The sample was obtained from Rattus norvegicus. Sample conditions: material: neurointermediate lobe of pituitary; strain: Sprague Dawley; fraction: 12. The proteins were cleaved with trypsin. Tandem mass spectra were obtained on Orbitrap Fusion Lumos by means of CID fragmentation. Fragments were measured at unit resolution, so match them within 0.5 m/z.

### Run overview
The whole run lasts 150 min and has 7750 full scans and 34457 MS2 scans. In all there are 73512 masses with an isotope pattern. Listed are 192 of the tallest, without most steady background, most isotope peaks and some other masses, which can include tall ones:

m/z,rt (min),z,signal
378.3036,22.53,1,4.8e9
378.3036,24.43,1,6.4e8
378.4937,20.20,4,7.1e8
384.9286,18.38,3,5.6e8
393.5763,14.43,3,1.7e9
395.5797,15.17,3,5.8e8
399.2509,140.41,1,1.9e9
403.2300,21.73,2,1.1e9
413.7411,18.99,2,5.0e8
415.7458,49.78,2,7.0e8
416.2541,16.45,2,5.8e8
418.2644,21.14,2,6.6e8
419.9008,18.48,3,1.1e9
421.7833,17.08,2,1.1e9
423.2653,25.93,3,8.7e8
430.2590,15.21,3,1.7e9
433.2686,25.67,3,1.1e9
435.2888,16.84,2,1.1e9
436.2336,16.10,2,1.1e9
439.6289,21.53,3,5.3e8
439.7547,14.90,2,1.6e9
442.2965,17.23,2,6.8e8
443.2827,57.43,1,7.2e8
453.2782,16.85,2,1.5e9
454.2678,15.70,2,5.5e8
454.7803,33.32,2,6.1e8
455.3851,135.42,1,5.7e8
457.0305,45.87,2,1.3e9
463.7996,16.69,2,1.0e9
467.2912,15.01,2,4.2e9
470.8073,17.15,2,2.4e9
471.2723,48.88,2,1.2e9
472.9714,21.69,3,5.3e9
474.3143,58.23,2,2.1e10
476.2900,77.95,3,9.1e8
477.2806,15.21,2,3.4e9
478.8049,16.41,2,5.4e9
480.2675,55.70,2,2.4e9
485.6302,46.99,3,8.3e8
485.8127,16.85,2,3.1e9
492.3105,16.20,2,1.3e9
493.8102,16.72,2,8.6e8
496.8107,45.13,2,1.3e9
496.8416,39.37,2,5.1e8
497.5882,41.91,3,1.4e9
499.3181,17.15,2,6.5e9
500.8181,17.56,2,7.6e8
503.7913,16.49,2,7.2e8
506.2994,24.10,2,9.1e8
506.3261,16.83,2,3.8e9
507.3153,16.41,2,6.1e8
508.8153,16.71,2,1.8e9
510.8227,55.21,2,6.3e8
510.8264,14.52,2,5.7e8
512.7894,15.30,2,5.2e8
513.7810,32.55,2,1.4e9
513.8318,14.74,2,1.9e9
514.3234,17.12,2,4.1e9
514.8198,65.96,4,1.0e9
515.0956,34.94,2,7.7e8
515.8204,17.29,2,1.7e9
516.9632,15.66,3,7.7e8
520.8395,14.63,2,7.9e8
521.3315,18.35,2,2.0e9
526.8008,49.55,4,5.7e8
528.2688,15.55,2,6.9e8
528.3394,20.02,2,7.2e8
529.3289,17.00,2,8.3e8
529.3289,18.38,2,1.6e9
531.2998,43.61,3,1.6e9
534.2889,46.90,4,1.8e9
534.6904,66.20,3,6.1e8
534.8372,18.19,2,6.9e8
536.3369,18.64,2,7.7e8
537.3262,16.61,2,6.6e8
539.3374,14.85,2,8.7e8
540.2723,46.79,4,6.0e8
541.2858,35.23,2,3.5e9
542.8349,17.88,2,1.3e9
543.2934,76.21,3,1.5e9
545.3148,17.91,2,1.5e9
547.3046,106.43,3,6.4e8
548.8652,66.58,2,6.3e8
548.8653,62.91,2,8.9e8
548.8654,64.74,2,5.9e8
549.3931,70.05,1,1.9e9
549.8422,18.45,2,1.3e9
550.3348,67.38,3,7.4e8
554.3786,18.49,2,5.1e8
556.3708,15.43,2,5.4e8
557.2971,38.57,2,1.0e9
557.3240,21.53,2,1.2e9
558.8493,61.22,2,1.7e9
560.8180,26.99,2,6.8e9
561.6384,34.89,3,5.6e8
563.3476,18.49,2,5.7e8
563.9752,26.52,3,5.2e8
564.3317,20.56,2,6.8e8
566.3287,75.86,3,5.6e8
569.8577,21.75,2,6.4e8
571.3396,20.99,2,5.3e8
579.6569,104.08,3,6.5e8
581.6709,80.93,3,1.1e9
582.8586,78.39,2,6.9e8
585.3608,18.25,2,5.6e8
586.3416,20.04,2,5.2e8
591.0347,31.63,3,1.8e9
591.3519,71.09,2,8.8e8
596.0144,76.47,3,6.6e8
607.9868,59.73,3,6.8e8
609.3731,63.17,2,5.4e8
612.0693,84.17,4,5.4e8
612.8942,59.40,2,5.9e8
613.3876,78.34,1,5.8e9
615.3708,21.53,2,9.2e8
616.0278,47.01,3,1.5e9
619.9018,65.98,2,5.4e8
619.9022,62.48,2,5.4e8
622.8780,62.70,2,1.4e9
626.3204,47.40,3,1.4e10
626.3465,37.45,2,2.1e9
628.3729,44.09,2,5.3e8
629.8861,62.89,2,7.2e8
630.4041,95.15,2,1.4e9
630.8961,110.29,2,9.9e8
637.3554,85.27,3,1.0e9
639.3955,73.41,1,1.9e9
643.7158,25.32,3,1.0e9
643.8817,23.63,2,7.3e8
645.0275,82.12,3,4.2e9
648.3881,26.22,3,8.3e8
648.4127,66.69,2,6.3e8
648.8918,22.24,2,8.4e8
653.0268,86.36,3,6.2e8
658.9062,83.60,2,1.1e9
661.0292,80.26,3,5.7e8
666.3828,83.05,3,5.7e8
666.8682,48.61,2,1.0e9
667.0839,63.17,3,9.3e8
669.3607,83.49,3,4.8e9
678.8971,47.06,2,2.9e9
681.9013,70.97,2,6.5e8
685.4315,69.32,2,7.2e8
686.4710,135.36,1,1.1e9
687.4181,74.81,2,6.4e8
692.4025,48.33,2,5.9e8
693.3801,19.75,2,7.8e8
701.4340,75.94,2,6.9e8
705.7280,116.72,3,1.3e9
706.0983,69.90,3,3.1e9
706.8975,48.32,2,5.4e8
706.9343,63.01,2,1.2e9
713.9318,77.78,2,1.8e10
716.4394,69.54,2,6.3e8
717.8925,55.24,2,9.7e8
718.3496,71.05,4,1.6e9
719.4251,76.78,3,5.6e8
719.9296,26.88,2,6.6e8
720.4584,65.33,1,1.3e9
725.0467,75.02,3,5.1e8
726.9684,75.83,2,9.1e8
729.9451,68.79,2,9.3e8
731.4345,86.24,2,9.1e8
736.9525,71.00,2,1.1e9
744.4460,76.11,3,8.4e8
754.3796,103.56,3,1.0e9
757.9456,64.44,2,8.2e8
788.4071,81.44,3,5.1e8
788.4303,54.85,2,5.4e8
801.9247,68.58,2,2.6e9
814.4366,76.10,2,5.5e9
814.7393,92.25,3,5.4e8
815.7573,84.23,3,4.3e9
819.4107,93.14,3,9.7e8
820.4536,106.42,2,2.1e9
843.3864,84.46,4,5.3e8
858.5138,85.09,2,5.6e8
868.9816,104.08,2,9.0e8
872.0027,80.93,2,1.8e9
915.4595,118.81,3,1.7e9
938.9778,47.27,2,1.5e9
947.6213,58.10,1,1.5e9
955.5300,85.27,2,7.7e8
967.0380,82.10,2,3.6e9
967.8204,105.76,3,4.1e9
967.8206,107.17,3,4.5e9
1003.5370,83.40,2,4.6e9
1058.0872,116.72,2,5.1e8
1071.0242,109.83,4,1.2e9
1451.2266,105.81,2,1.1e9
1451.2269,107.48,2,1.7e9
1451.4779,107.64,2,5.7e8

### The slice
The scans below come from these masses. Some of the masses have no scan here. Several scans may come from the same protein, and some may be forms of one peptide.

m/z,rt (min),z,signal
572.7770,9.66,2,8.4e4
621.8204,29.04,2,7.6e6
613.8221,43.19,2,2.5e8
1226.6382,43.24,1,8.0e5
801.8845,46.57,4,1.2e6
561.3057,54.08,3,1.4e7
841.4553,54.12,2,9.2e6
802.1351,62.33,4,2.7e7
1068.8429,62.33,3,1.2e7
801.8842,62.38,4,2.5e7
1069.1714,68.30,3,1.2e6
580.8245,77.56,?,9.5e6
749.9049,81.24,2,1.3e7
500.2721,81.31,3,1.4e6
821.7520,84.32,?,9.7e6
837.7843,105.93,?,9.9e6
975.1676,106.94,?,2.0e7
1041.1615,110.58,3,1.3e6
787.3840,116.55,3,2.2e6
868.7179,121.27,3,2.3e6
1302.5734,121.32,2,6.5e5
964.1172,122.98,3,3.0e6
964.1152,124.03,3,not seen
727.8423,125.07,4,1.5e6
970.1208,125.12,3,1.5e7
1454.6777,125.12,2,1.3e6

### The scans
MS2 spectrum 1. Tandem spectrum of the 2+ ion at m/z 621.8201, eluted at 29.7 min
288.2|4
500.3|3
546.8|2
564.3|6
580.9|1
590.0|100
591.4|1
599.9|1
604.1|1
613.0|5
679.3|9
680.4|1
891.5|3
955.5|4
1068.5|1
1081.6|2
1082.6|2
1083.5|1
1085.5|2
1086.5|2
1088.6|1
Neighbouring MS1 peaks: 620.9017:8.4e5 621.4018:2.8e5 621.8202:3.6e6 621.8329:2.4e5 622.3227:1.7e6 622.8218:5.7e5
Putative peptide: (tmtpro)-ATSDM(ox)ELR
Match confidence: good, 90%
Ions assigned: 288.2 -> y2 +LR | 955.5 -> b6 | 1068.5 -> b7 +L | 679.3 -> y5 or b4 | 613.0 -> parent-H2O++

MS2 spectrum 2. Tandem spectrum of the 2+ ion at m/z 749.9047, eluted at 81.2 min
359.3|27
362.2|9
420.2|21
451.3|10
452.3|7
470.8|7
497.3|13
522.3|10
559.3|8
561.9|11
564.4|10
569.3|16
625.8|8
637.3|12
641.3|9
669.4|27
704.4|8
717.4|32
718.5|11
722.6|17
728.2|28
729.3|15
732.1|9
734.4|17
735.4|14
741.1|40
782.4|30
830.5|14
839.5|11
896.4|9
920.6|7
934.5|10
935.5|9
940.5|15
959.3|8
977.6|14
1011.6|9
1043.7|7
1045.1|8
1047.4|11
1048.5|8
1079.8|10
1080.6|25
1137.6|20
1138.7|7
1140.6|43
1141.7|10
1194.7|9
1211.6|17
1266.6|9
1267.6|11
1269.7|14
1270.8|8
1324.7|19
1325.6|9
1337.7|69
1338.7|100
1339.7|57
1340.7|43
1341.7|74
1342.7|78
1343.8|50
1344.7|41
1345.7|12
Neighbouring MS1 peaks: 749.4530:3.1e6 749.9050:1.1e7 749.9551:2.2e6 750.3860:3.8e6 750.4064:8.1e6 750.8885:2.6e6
Putative peptide: (tmtpro)-GC(cam)FLGTAEALR
Match confidence: firm, 99%
Ions assigned: 359.3 -> y3 +ALR | 559.3 -> y5 +AE | 717.4 -> y7 +GT | 830.5 -> y8 +L | 977.6 -> y9 +F | 1137.6 -> y10 +C(cam) | 569.3 -> y10++ | 362.2 -> b1 +(tmtpro)-G | 522.3 -> b2 +C(cam) | 669.4 -> b3 +F | 782.4 -> b4 +L | 839.5 -> b5 +G | 940.5 -> b6 +T | 1011.6 -> b7 +A | 1140.6 -> b8 +E | 1211.6 -> b9 +A | 1324.7 -> b10 +L | 641.3 -> a3 | 741.1 -> parent-H2O++ | 718.5 -> y7 isotope | 1138.7 -> y10 isotope | 1141.7 -> b8 isotope | 1325.6 -> b10 isotope

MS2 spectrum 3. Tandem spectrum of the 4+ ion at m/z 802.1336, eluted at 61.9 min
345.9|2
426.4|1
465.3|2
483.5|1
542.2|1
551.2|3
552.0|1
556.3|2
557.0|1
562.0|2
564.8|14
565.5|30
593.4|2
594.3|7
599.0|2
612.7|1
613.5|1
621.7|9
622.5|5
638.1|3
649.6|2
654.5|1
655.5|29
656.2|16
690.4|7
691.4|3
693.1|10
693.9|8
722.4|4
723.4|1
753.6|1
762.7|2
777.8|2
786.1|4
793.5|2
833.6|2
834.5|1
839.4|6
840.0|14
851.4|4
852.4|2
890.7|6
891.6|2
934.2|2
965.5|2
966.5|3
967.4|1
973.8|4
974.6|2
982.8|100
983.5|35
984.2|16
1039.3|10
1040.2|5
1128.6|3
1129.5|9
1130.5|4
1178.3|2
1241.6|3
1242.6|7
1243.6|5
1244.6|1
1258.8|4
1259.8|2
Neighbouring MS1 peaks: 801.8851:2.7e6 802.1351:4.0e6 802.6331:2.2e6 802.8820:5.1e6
Putative peptide: (tmtpro)-C(cam)QEENYLPSPC(cam)QSGQK(tmtpro)PC(cam)GSGGR at M+1
Match confidence: speculative, 35%
Not ruled out: (tmtpro)-C(cam)QEEN(deam)YLPSPC(cam)QSGQK(tmtpro)PC(cam)GSGGR - speculative, 20%; (tmtpro)-C(cam)QEENYLPSPC(cam)Q(deam)SGQK(tmtpro)PC(cam)GSGGR - speculative, 10%; (tmtpro)-C(cam)Q(deam)EENYLPSPC(cam)QSGQK(tmtpro)PC(cam)GSGGR - speculative, 10%
Ions assigned, assuming the first: 690.4 -> y7 | 345.9 -> y7++ | 890.7 -> y14++ | 982.8 -> y16++ +PS | 655.5 -> y16+++ | 1039.3 -> y17++ +L | 693.1 -> y17+++ | 465.3 -> b1 +(tmtpro)-C(cam) | 722.4 -> b3 +QE | 851.4 -> b4 +E | 965.5 -> b5 +N | 1128.6 -> b6 +Y | 564.8 -> b6++ | 1241.6 -> b7 +L | 621.7 -> b7++ | 565.5 -> a2 | 691.4 -> y7 isotope | 723.4 -> b3 isotope | 852.4 -> b4 isotope

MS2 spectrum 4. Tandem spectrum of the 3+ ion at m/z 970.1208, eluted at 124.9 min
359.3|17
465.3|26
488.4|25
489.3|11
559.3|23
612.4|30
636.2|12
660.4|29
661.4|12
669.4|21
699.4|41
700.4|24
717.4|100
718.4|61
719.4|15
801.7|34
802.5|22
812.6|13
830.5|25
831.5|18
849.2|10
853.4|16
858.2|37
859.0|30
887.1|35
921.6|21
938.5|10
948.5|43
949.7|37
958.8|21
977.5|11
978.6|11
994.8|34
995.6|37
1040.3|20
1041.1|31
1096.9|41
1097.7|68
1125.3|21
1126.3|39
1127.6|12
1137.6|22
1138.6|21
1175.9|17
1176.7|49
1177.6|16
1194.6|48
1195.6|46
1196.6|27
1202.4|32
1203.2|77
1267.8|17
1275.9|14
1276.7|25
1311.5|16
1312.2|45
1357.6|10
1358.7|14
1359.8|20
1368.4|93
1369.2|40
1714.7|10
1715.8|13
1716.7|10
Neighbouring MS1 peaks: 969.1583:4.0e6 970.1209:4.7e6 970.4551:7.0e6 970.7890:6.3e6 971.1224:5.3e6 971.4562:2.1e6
Against scan 2, this peptide measures about 1409.55 Da heavier. Shared peaks include that scan's y3, y5, y7, y8, y9 and y10.
Putative peptide: (tmtpro)-C(cam)FGPSIC(cam)C(cam)ADELGC(cam)FLGTAEALR
Match confidence: firm, 99%
Ions assigned: 359.3 -> y3 +ALR | 488.4 -> y4 +E | 559.3 -> y5 +A | 660.4 -> y6 +T | 717.4 -> y7 +G | 830.5 -> y8 +L | 977.5 -> y9 +F | 1137.6 -> y10 +C(cam) | 1194.6 -> y11 +G | 465.3 -> b1 +(tmtpro)-C(cam) | 612.4 -> b2 +F | 669.4 -> b3 +G | 853.4 -> b5 +PS | 1357.6 -> b9 | 801.7 -> b11++ +DE | 1714.7 -> b12 +L | 858.2 -> b12++ | 1040.3 -> b15++ +GC(cam)F | 1096.9 -> b16++ +L | 1125.3 -> b17++ +G | 1175.9 -> b18++ +T | 1275.9 -> b20++ +AE | 1311.5 -> b21++ +A | 699.4 -> y7-H2O | 948.5 -> b6-H2O | 1358.7 -> b22-H2O++ | 938.5 -> a6 | 489.3 -> y4 isotope | 661.4 -> y6 isotope | 718.4 -> y7 isotope

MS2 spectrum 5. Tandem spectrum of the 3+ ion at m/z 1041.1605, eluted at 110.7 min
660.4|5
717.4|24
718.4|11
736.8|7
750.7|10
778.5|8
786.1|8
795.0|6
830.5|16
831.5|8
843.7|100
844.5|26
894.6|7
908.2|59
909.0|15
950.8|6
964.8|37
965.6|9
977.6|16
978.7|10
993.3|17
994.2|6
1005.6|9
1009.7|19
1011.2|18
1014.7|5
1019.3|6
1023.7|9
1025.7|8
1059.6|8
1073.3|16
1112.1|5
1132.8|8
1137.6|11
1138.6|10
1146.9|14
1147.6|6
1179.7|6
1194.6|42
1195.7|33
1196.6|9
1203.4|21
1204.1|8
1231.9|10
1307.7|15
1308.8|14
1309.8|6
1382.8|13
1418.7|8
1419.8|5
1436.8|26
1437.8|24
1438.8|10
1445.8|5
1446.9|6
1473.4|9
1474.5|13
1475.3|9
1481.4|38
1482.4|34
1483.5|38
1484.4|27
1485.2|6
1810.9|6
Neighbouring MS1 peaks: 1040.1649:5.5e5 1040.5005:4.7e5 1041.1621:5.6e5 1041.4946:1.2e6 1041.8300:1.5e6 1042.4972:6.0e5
Against scan 4, this peptide measures about 213.12 Da heavier. Recurring here: that scan's y7, y8, y9, y10 and y11. Moved by the same mass, divided by the ion's charge: scan 4's b11++ to 908.2 (b13++ here), b12++ to 964.8 (b14++ here), b15++ to 1146.9 (b17++ here), b16++ to 1203.4 (b18++ here), b17++ to 1231.9 (b19++ here).
Putative peptide: (tmtpro)-GRC(cam)FGPSIC(cam)C(cam)ADELGC(cam)FLGTAEALR
Match confidence: firm, 99%
Ions assigned: 717.4 -> y7 | 830.5 -> y8 +L | 977.6 -> y9 +F | 1137.6 -> y10 +C(cam) | 1194.6 -> y11 +G | 1307.7 -> y12 +L | 1436.8 -> y13 +E | 1179.7 -> b8 | 750.7 -> b10++ +C(cam)C(cam) | 786.1 -> b11++ +A | 843.7 -> b12++ +D | 908.2 -> b13++ +E | 964.8 -> b14++ +L | 993.3 -> b15++ +G | 1073.3 -> b16++ +C(cam) | 1146.9 -> b17++ +F | 1203.4 -> b18++ +L | 1231.9 -> b19++ +G | 1474.5 -> b24++ | 1418.7 -> y13-H2O | 718.4 -> y7 isotope | 831.5 -> y8 isotope | 978.7 -> y9 isotope | 1195.7 -> y11 isotope | 1308.8 -> y12 isotope | 1437.8 -> y13 isotope

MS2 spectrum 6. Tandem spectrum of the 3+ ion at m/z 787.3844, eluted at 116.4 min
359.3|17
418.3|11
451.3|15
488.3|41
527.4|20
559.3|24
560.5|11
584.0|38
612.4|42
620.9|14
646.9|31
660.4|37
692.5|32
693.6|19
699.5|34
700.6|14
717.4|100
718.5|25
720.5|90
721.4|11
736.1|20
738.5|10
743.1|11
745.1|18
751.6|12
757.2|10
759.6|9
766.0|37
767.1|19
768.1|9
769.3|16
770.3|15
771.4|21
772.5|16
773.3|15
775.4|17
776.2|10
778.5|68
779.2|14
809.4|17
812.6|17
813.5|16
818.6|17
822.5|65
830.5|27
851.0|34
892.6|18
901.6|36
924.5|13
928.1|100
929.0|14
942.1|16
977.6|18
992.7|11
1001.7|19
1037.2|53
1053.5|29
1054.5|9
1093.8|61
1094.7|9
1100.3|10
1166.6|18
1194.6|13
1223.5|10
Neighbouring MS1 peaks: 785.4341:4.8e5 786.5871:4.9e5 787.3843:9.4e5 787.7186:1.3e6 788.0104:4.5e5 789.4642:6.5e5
Against scan 4, this peptide measures about 548.21 Da lighter. Recurring here: scan 4's y3, y4, y5, y6, y7, y8, y9 and y11. Moved by the same mass, divided by the ion's charge: that scan's b9 to 809.4 (b4 here), b12 to 1166.6 (b7 here), b15++ to 766.0 (b10++ here), b16++ to 822.5 (b11++ here), b17++ to 851.0 (b12++ here).
Putative peptide: (tmtpro)-IC(cam)C(cam)ADELGC(cam)FLGTAEALR
Match confidence: firm, 99%
Ions assigned: 359.3 -> y3 +ALR | 488.3 -> y4 +E | 559.3 -> y5 +A | 660.4 -> y6 +T | 717.4 -> y7 +G | 830.5 -> y8 +L | 977.6 -> y9 +F | 1194.6 -> y11 +GC(cam) | 418.3 -> b1 +(tmtpro)-I | 738.5 -> b3 +C(cam)C(cam) | 809.4 -> b4 +A | 924.5 -> b5 +D | 1053.5 -> b6 +E | 1166.6 -> b7 +L | 1223.5 -> b8 +G | 692.5 -> b9++ +C(cam) | 766.0 -> b10++ +F | 822.5 -> b11++ +L | 851.0 -> b12++ +G | 901.6 -> b13++ +T | 1001.7 -> b15++ +AE | 1037.2 -> b16++ +A | 1093.8 -> b17++ +L | 928.1 -> b14-H2O++ | 992.7 -> b15-H2O++ | 718.5 -> y7 isotope | 1054.5 -> b6 isotope

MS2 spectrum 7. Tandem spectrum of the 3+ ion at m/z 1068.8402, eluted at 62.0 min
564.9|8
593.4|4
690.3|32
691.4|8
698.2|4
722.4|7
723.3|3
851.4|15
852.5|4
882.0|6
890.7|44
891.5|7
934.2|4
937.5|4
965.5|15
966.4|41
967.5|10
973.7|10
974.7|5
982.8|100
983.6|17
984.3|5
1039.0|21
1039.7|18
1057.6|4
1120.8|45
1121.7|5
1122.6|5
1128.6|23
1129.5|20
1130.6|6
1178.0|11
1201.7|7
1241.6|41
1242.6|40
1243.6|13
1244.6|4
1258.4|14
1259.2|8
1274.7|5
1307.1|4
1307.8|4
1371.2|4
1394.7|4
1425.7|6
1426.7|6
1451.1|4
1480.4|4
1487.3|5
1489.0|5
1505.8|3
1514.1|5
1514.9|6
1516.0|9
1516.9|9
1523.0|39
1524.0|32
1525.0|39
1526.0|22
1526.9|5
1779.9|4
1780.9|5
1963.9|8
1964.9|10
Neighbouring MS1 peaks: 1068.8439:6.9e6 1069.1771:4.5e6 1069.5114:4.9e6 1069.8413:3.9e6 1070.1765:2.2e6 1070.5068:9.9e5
Putative peptide: (tmtpro)-C(cam)QEENYLPSPC(cam)QSGQK(tmtpro)PC(cam)GSGGR
Match confidence: firm, 99%
Ions assigned: 690.3 -> y7 | 1307.8 -> y10 +GQK(tmtpro) | 1394.7 -> y11 +S | 1779.9 -> y14 +PC(cam)Q | 890.7 -> y14++ | 934.2 -> y15++ +S | 1963.9 -> y16 +P | 982.8 -> y16++ | 1039.0 -> y17++ +L | 1120.8 -> y18++ +Y | 1178.0 -> y19++ +N | 722.4 -> b3 +(tmtpro)-C(cam)QE | 851.4 -> b4 +E | 965.5 -> b5 +N | 1128.6 -> b6 +Y | 1241.6 -> b7 +L | 1425.7 -> b9 +PS | 1258.4 -> b16++ | 1487.3 -> b21++ | 1516.0 -> b22++ +G | 973.7 -> y16-H2O++ | 937.5 -> a5 | 691.4 -> y7 isotope | 723.3 -> b3 isotope | 852.5 -> b4 isotope | 1129.5 -> b6 isotope | 1242.6 -> b7 isotope | 1426.7 -> b9 isotope | 1780.9 -> y14 isotope | 1964.9 -> y16 isotope

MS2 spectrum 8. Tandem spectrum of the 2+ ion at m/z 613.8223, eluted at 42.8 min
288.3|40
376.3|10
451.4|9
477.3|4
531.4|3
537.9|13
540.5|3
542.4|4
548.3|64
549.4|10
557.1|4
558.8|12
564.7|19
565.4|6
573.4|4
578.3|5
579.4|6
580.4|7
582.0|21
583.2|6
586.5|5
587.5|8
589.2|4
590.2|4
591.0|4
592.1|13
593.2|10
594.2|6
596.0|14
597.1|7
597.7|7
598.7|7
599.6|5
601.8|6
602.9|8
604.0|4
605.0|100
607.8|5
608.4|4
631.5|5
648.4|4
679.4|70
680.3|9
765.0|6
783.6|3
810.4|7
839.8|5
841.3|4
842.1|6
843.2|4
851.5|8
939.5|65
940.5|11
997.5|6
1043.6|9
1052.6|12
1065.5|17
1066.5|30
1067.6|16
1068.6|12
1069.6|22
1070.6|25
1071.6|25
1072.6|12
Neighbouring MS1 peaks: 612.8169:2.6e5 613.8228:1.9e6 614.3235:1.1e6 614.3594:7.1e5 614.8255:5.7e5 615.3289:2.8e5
Against scan 1, the neutral mass is about 16.00 Da lighter. The peaks in common include that scan's y2. Shifted by that mass: scan 1's b6 to 939.5, b7 to 1052.6.
Putative peptide: (tmtpro)-ATSDMELR
Match confidence: firm, 99%
Ions assigned: 288.3 -> y2 +LR | 548.3 -> y4 +ME | 851.5 -> y7 +TSD | 376.3 -> b1 +(tmtpro)-A | 477.3 -> b2 +T | 679.4 -> b4 +SD | 810.4 -> b5 +M | 939.5 -> b6 +E | 1052.6 -> b7 +L | 531.4 -> y4-NH3 | 605.0 -> parent-H2O++ | 549.4 -> y4 isotope | 680.3 -> b4 isotope | 940.5 -> b6 isotope

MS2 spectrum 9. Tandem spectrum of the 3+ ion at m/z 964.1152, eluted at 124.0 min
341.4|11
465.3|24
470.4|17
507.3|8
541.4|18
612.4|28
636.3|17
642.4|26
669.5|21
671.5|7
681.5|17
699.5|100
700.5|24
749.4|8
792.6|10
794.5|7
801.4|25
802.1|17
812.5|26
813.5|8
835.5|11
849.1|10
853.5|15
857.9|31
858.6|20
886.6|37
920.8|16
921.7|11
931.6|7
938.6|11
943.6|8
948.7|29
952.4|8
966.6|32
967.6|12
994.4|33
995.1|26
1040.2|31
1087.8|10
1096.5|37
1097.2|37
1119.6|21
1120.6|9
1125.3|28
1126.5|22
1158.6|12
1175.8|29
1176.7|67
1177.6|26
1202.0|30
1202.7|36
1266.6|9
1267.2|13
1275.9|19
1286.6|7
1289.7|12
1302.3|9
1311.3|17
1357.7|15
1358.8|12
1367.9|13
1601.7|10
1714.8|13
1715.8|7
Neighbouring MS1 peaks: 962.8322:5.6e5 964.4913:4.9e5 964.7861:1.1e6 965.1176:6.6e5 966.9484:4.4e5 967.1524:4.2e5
Against scan 4, this peptide measures about 18.02 Da lighter. Recurring here: scan 4's b9, b11++, b12, b12++, b15++, b16++, b17++ and b18++. Shifted by that mass, divided by the ion's charge: that scan's b20++ to 1266.6, b21++ to 1302.3, y4 to 470.4, y5 to 541.4, y6 to 642.4.
Putative peptide: (tmtpro)-C(cam)FGPSIC(cam)C(cam)ADELGC(cam)FLGTAE(-h2o)ALR
Match confidence: fair, 75%
Not ruled out: (tmtpro)-C(cam)FGPSIC(cam)C(cam)ADELGC(cam)FLGT(-h2o)AEALR - speculative, 5%
The site of the modification is ambiguous.
Ions assigned, assuming the first: 470.4 -> y4 | 541.4 -> y5 +A | 642.4 -> y6 +T | 699.5 -> y7 +G | 812.5 -> y8 +L | 1119.6 -> y10 +C(cam)F | 1176.7 -> y11 +G | 1289.7 -> y12 +L | 465.3 -> b1 +(tmtpro)-C(cam) | 612.4 -> b2 +F | 669.5 -> b3 +G | 853.5 -> b5 +PS | 1286.6 -> b8 +IC(cam)C(cam) | 1357.7 -> b9 +A | 1601.7 -> b11 +DE | 801.4 -> b11++ | 1714.8 -> b12 +L | 857.9 -> b12++ | 886.6 -> b13++ +G | 1040.2 -> b15++ +C(cam)F | 1096.5 -> b16++ +L | 1125.3 -> b17++ +G | 1175.8 -> b18++ +T | 1266.6 -> b20++ +AE(-h2o) | 1302.3 -> b21++ +A | 681.5 -> y7-H2O | 1158.6 -> y11-H2O | 835.5 -> b5-H2O | 948.7 -> b6-H2O | 792.6 -> b11-H2O++ | 849.1 -> b12-H2O++ | 1202.0 -> b19-H2O++ | 938.6 -> a6 | 341.4 -> y3-H2O or y7-H2O++ | 966.6 -> b6 or b14++ | 700.5 -> y7 isotope | 813.5 -> y8 isotope | 1120.6 -> y10 isotope | 1177.6 -> y11 isotope | 1715.8 -> b12 isotope

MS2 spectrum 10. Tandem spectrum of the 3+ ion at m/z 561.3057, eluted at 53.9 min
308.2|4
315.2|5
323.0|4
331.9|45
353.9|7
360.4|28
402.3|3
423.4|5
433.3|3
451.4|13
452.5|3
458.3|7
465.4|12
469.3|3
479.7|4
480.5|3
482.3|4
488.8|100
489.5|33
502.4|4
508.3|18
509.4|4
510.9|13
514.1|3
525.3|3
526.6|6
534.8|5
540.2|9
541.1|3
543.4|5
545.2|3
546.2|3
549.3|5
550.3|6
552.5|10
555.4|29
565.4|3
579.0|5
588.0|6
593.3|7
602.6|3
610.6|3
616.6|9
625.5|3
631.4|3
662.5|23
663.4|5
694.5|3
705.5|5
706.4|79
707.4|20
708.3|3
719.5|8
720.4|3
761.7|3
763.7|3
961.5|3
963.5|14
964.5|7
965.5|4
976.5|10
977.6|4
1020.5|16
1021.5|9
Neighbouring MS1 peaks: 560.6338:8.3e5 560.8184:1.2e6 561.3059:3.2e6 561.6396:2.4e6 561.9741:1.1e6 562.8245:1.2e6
Putative peptide: (tmtpro)-QC(cam)LPC(cam)GPGGK(tmtpro)
Match confidence: firm, 99%
Ions assigned: 451.4 -> y1 +K(tmtpro) | 508.3 -> y2 +G | 662.5 -> y4 +PG | 331.9 -> y4++ | 719.5 -> y5 +G | 360.4 -> y5++ | 976.5 -> y7 +PC(cam) | 488.8 -> y7++ | 625.5 -> y9++ +C(cam)L | 433.3 -> b1 +(tmtpro)-Q | 593.3 -> b2 +C(cam) | 706.4 -> b3 +L | 963.5 -> b5 +PC(cam) | 482.3 -> b5++ | 1020.5 -> b6 +G | 510.9 -> b6++ | 616.6 -> b9++ +PGG | 555.4 -> parent-H2O+++ | 452.5 -> y1 isotope | 509.4 -> y2 isotope | 663.4 -> y4 isotope | 707.4 -> b3 isotope | 720.4 -> y5 isotope | 964.5 -> b5 isotope | 977.6 -> y7 isotope | 1021.5 -> b6 isotope

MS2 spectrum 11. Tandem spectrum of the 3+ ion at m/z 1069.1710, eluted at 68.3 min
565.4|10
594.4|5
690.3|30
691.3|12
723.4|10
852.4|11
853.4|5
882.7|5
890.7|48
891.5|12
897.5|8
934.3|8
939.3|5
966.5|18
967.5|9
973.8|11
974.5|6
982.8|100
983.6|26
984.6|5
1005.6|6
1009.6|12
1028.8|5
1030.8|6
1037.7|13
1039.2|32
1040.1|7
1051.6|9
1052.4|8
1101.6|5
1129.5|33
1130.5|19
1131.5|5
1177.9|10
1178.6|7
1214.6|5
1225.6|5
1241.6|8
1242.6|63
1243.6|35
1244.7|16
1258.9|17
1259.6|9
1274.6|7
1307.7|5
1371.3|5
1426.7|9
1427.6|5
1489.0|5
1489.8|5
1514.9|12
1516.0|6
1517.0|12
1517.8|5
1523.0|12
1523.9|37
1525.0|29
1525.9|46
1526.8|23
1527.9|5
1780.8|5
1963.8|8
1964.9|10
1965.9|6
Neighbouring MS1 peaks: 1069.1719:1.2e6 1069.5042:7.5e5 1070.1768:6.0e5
Relative to scan 7, the neutral mass is about 0.99 Da heavier. The peaks in common include scan 7's b16++, y7, y10, y14++, y15++, y16++, y17++ and y19++.
Putative peptide: (tmtpro)-C(cam)Q(deam)EENYLPSPC(cam)QSGQK(tmtpro)PC(cam)GSGGR
Match confidence: good, 90%
Not ruled out: (tmtpro)-C(cam)QEEN(deam)YLPSPC(cam)QSGQK(tmtpro)PC(cam)GSGGR - speculative, 5%
The site of the modification is ambiguous.
Ions assigned, assuming the first: 690.3 -> y7 | 1307.7 -> y10 +GQK(tmtpro) | 1523.0 -> y12 +QS | 890.7 -> y14++ +PC(cam) | 934.3 -> y15++ +S | 982.8 -> y16++ +P | 1039.2 -> y17++ +L | 1177.9 -> y19++ +NY | 1371.3 -> y22++ +Q(deam)EE | 594.4 -> b2 +(tmtpro)-C(cam)Q(deam) | 723.4 -> b3 +E | 852.4 -> b4 +E | 966.5 -> b5 +N | 1129.5 -> b6 +Y | 565.4 -> b6++ | 1242.6 -> b7 +L | 1426.7 -> b9 +PS | 1523.9 -> b10 +P | 1258.9 -> b16++ | 1225.6 -> b7-NH3 | 897.5 -> b12-H2O++ | 1101.6 -> a6 | 1214.6 -> a7 | 691.3 -> y7 isotope | 853.4 -> b4 isotope | 967.5 -> b5 isotope | 1130.5 -> b6 isotope | 1243.6 -> b7 isotope | 1427.6 -> b9 isotope | 1525.0 -> b10 isotope

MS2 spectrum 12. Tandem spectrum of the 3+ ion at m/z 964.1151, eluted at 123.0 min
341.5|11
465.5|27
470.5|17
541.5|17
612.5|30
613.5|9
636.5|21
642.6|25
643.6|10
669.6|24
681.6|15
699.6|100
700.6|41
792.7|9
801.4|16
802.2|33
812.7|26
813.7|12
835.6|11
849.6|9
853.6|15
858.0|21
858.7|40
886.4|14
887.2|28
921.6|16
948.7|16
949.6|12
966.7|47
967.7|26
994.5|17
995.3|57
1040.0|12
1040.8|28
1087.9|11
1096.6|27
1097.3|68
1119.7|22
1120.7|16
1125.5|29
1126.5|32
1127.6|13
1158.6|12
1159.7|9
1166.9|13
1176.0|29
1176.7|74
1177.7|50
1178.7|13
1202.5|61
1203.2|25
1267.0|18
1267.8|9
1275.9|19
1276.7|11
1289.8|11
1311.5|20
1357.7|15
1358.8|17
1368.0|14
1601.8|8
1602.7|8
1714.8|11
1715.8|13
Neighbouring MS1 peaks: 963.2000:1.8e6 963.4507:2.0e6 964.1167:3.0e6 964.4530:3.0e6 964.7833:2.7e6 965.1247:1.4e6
Compared with scan 4, this peptide measures about 18.02 Da lighter. The peaks in common include scan 4's b9, b11++, b12, b12++, b15++, b16++, b17++ and b18++. Shifted by that mass, divided by the ion's charge: scan 4's b20++ to 1267.0, y4 to 470.5, y5 to 541.5, y6 to 642.6, y7 to 699.6.
Putative peptide: (tmtpro)-C(cam)FGPSIC(cam)C(cam)ADELGC(cam)FLGTAE(-h2o)ALR
Match confidence: fair, 65%
Not ruled out: (tmtpro)-C(cam)FGPSIC(cam)C(cam)ADELGC(cam)FLGT(-h2o)AEALR - speculative, 10%
The site of the modification is ambiguous.
Ions assigned, assuming the first: 470.5 -> y4 | 541.5 -> y5 +A | 642.6 -> y6 +T | 699.6 -> y7 +G | 812.7 -> y8 +L | 1119.7 -> y10 +C(cam)F | 1176.7 -> y11 +G | 1289.8 -> y12 +L | 465.5 -> b1 +(tmtpro)-C(cam) | 612.5 -> b2 +F | 669.6 -> b3 +G | 853.6 -> b5 +PS | 1126.5 -> b7 +IC(cam) | 1357.7 -> b9 +C(cam)A | 1601.8 -> b11 +DE | 801.4 -> b11++ | 1714.8 -> b12 +L | 858.0 -> b12++ | 886.4 -> b13++ +G | 1040.0 -> b15++ +C(cam)F | 1096.6 -> b16++ +L | 1125.5 -> b17++ +G | 1176.0 -> b18++ +T | 1267.0 -> b20++ +AE(-h2o) | 1358.8 -> b22++ +AL | 681.6 -> y7-H2O | 835.6 -> b5-H2O | 948.7 -> b6-H2O | 792.7 -> b11-H2O++ | 1166.9 -> b18-H2O++ | 1202.5 -> b19-H2O++ | 966.7 -> b6 or b14++ | 613.5 -> b2 isotope | 643.6 -> y6 isotope | 700.6 -> y7 isotope | 813.7 -> y8 isotope | 949.6 -> b6-H2O isotope | 1120.7 -> y10 isotope | 1127.6 -> b7 isotope | 1177.7 -> y11 isotope | 1602.7 -> b11 isotope | 1715.8 -> b12 isotope

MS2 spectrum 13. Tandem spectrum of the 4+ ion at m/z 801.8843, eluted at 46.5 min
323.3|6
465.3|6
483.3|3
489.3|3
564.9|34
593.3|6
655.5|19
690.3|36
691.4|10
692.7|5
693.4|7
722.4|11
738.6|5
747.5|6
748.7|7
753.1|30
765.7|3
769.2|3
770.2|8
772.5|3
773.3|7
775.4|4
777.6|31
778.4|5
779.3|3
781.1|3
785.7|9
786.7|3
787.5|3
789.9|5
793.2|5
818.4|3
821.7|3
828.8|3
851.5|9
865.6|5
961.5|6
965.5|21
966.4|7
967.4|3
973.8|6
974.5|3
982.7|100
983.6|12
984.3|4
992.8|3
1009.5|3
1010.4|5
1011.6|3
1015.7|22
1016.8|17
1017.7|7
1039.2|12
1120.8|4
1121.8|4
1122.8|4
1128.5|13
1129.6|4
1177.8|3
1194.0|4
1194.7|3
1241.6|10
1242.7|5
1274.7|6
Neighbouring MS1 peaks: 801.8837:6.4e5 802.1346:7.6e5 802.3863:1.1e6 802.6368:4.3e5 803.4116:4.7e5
Same neutral mass as scan 7, in a different charge state, but 16 min earlier. Recurring here: scan 7's b5, b6, b7, y7, y16++, y17++, y18++ and y19++.
Putative peptide: (tmtpro)-C(cam)QEENYLPSPC(cam)QSGQK(tmtpro)PC(cam)GSGGR
Match confidence: good, 90%
Ions assigned: 690.3 -> y7 | 982.7 -> y16++ | 655.5 -> y16+++ | 1039.2 -> y17++ +L | 1120.8 -> y18++ +Y | 1177.8 -> y19++ +N | 785.7 -> y19+++ | 465.3 -> b1 +(tmtpro)-C(cam) | 722.4 -> b3 +QE | 851.5 -> b4 +E | 965.5 -> b5 +N | 1128.5 -> b6 +Y | 564.9 -> b6++ | 1241.6 -> b7 +L | 753.1 -> y12-H2O++ | 691.4 -> y7 isotope | 966.4 -> b5 isotope | 1129.6 -> b6 isotope | 1242.7 -> b7 isotope

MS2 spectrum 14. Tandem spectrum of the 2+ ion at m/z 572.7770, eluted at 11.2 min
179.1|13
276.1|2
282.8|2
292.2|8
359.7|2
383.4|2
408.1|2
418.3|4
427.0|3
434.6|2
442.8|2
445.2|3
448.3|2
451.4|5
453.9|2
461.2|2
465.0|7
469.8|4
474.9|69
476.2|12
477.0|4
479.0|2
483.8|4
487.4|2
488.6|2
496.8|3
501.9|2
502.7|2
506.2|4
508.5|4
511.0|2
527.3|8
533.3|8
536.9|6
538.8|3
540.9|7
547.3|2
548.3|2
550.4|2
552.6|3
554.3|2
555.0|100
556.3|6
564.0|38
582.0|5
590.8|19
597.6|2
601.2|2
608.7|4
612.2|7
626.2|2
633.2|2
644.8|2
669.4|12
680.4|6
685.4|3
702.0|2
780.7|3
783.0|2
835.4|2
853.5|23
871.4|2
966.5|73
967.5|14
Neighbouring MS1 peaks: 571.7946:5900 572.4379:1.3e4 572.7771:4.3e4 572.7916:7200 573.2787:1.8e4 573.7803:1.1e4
Putative peptide: (tmtpro)-C(cam)FGPSIC(cam)
Match confidence: good, 95%
Ions assigned: 179.1 -> y1 +C(cam) | 292.2 -> y2 +I | 476.2 -> y4 +PS | 533.3 -> y5 +G | 680.4 -> y6 +F | 669.4 -> b3 +(tmtpro)-C(cam)FG | 853.5 -> b5 +PS | 966.5 -> b6 +I | 835.4 -> b5-H2O | 564.0 -> parent-H2O++ | 967.5 -> b6 isotope

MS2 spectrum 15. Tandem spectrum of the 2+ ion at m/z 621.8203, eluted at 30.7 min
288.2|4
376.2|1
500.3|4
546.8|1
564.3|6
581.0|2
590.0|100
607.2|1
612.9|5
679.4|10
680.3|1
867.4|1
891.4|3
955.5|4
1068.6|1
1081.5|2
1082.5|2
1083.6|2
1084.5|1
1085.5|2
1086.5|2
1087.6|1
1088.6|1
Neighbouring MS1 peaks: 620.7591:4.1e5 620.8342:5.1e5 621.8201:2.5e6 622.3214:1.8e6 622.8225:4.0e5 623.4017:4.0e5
Same precursor as scan 1. Shared peaks include that scan's b6, b7 and y2.
Putative peptide: (tmtpro)-ATSDM(ox)ELR
Match confidence: firm, 99%
Ions assigned: 288.2 -> y2 +LR | 376.2 -> b1 +(tmtpro)-A | 955.5 -> b6 | 1068.6 -> b7 +L | 679.4 -> y5 or b4 | 612.9 -> parent-H2O++

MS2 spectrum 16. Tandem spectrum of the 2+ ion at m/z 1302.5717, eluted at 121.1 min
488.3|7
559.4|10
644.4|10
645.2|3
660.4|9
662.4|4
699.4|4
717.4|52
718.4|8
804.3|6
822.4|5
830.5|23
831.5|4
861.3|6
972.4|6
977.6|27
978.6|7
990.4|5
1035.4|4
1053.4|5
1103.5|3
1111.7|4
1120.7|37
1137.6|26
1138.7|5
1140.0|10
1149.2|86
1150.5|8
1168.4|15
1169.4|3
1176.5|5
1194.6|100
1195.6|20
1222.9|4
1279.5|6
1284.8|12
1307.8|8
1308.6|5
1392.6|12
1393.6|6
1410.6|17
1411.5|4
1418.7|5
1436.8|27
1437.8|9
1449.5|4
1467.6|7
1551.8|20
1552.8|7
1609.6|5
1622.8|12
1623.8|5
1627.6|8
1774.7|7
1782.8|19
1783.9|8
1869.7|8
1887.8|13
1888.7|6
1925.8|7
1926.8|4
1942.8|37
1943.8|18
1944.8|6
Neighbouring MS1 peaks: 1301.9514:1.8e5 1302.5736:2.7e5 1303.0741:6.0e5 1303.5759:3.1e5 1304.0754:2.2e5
Relative to scan 4, the neutral mass is about 304.21 Da lighter. Recurring here: scan 4's y4, y5, y6, y7, y8, y9, y10 and y11. Shifted by that mass: scan 4's b9 to 1053.4, b12 to 1410.6.
Putative peptide: C(cam)FGPSIC(cam)C(cam)ADELGC(cam)FLGTAEALR
Match confidence: firm, 99%
Ions assigned: 488.3 -> y4 | 559.4 -> y5 +A | 660.4 -> y6 +T | 717.4 -> y7 +G | 830.5 -> y8 +L | 977.6 -> y9 +F | 1137.6 -> y10 +C(cam) | 1194.6 -> y11 +G | 1307.8 -> y12 +L | 1436.8 -> y13 +E | 1551.8 -> y14 +D | 1622.8 -> y15 +A | 1782.8 -> y16 +C(cam) | 1942.8 -> y17 +C(cam) | 1120.7 -> y20++ +PSI | 1149.2 -> y21++ +G | 662.4 -> b6 | 822.4 -> b7 +C(cam) | 1053.4 -> b9 +C(cam)A | 1168.4 -> b10 +D | 1410.6 -> b12 +EL | 1467.6 -> b13 +G | 1627.6 -> b14 +C(cam) | 1774.7 -> b15 +F | 1887.8 -> b16 +L | 1944.8 -> b17 +G | 699.4 -> y7-H2O | 1176.5 -> y11-H2O | 1418.7 -> y13-H2O | 1925.8 -> y17-NH3 | 1140.0 -> y21-H2O++ | 644.4 -> b6-H2O | 804.3 -> b7-H2O | 1035.4 -> b9-H2O | 1150.5 -> b10-H2O | 1279.5 -> b11-H2O | 1392.6 -> b12-H2O | 1449.5 -> b13-H2O | 1609.6 -> b14-H2O | 1869.7 -> b16-H2O | 645.2 -> b6-H2O isotope | 718.4 -> y7 isotope | 831.5 -> y8 isotope | 978.6 -> y9 isotope | 1138.7 -> y10 isotope | 1169.4 -> b10 isotope | 1195.6 -> y11 isotope | 1308.6 -> y12 isotope | 1411.5 -> b12 isotope | 1437.8 -> y13 isotope | 1552.8 -> y14 isotope | 1623.8 -> y15 isotope | 1783.9 -> y16 isotope | 1888.7 -> b16 isotope | 1943.8 -> y17 isotope

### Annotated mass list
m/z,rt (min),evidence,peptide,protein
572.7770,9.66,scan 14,(tmtpro)-C(cam)FGPSIC(cam),Avp (or a close relative)
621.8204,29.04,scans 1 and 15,(tmtpro)-ATSDM(ox)ELR,Avp
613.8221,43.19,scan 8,(tmtpro)-ATSDMELR,Avp
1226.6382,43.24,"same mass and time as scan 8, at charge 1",(tmtpro)-ATSDMELR,Avp
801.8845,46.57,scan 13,(tmtpro)-C(cam)QEENYLPSPC(cam)QSGQK(tmtpro)PC(cam)GSGGR,Avp (or a close relative)
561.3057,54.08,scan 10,(tmtpro)-QC(cam)LPC(cam)GPGGK(tmtpro),Avp
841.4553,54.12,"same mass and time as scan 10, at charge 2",(tmtpro)-QC(cam)LPC(cam)GPGGK(tmtpro),Avp
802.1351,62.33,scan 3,(tmtpro)-C(cam)QEENYLPSPC(cam)QSGQK(tmtpro)PC(cam)GSGGR at M+1 (only a guess),"Avp (or a close relative), if the peptide is right"
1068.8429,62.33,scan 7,(tmtpro)-C(cam)QEENYLPSPC(cam)QSGQK(tmtpro)PC(cam)GSGGR,Avp (or a close relative)
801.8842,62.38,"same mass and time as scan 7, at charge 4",(tmtpro)-C(cam)QEENYLPSPC(cam)QSGQK(tmtpro)PC(cam)GSGGR,Avp (or a close relative)
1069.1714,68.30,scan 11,(tmtpro)-C(cam)Q(deam)EENYLPSPC(cam)QSGQK(tmtpro)PC(cam)GSGGR (site uncertain),Avp (or a close relative)
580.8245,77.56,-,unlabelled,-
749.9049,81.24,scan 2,(tmtpro)-GC(cam)FLGTAEALR,Avp
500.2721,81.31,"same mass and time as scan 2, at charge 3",(tmtpro)-GC(cam)FLGTAEALR,Avp
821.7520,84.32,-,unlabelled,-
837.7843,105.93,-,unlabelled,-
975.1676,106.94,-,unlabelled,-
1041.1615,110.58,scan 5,(tmtpro)-GRC(cam)FGPSIC(cam)C(cam)ADELGC(cam)FLGTAEALR,Avp
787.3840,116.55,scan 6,(tmtpro)-IC(cam)C(cam)ADELGC(cam)FLGTAEALR,Avp
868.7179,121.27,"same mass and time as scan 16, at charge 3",C(cam)FGPSIC(cam)C(cam)ADELGC(cam)FLGTAEALR,Avp
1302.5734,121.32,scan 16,C(cam)FGPSIC(cam)C(cam)ADELGC(cam)FLGTAEALR,Avp
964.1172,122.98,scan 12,(tmtpro)-C(cam)FGPSIC(cam)C(cam)ADELGC(cam)FLGTAE(-h2o)ALR (uncertain),"Avp, if the peptide is right"
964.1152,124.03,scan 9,(tmtpro)-C(cam)FGPSIC(cam)C(cam)ADELGC(cam)FLGTAE(-h2o)ALR (uncertain),"Avp, if the peptide is right"
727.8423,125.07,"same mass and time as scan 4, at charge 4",(tmtpro)-C(cam)FGPSIC(cam)C(cam)ADELGC(cam)FLGTAEALR,Avp
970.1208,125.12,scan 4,(tmtpro)-C(cam)FGPSIC(cam)C(cam)ADELGC(cam)FLGTAEALR,Avp
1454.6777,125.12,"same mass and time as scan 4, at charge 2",(tmtpro)-C(cam)FGPSIC(cam)C(cam)ADELGC(cam)FLGTAEALR,Avp

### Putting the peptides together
- Scans 1, 2, 4, 5, 6, 7, 8, 10, 11, 13, 14, 15 and 16: 8 peptides of Vasopressin-neurophysin 2-copeptin (Avp, P01186). These scans cover residues 36-101 of its 168 residues. 2 of the peptides could also come from a close relative. Scans 3, 9 and 12 may belong here too.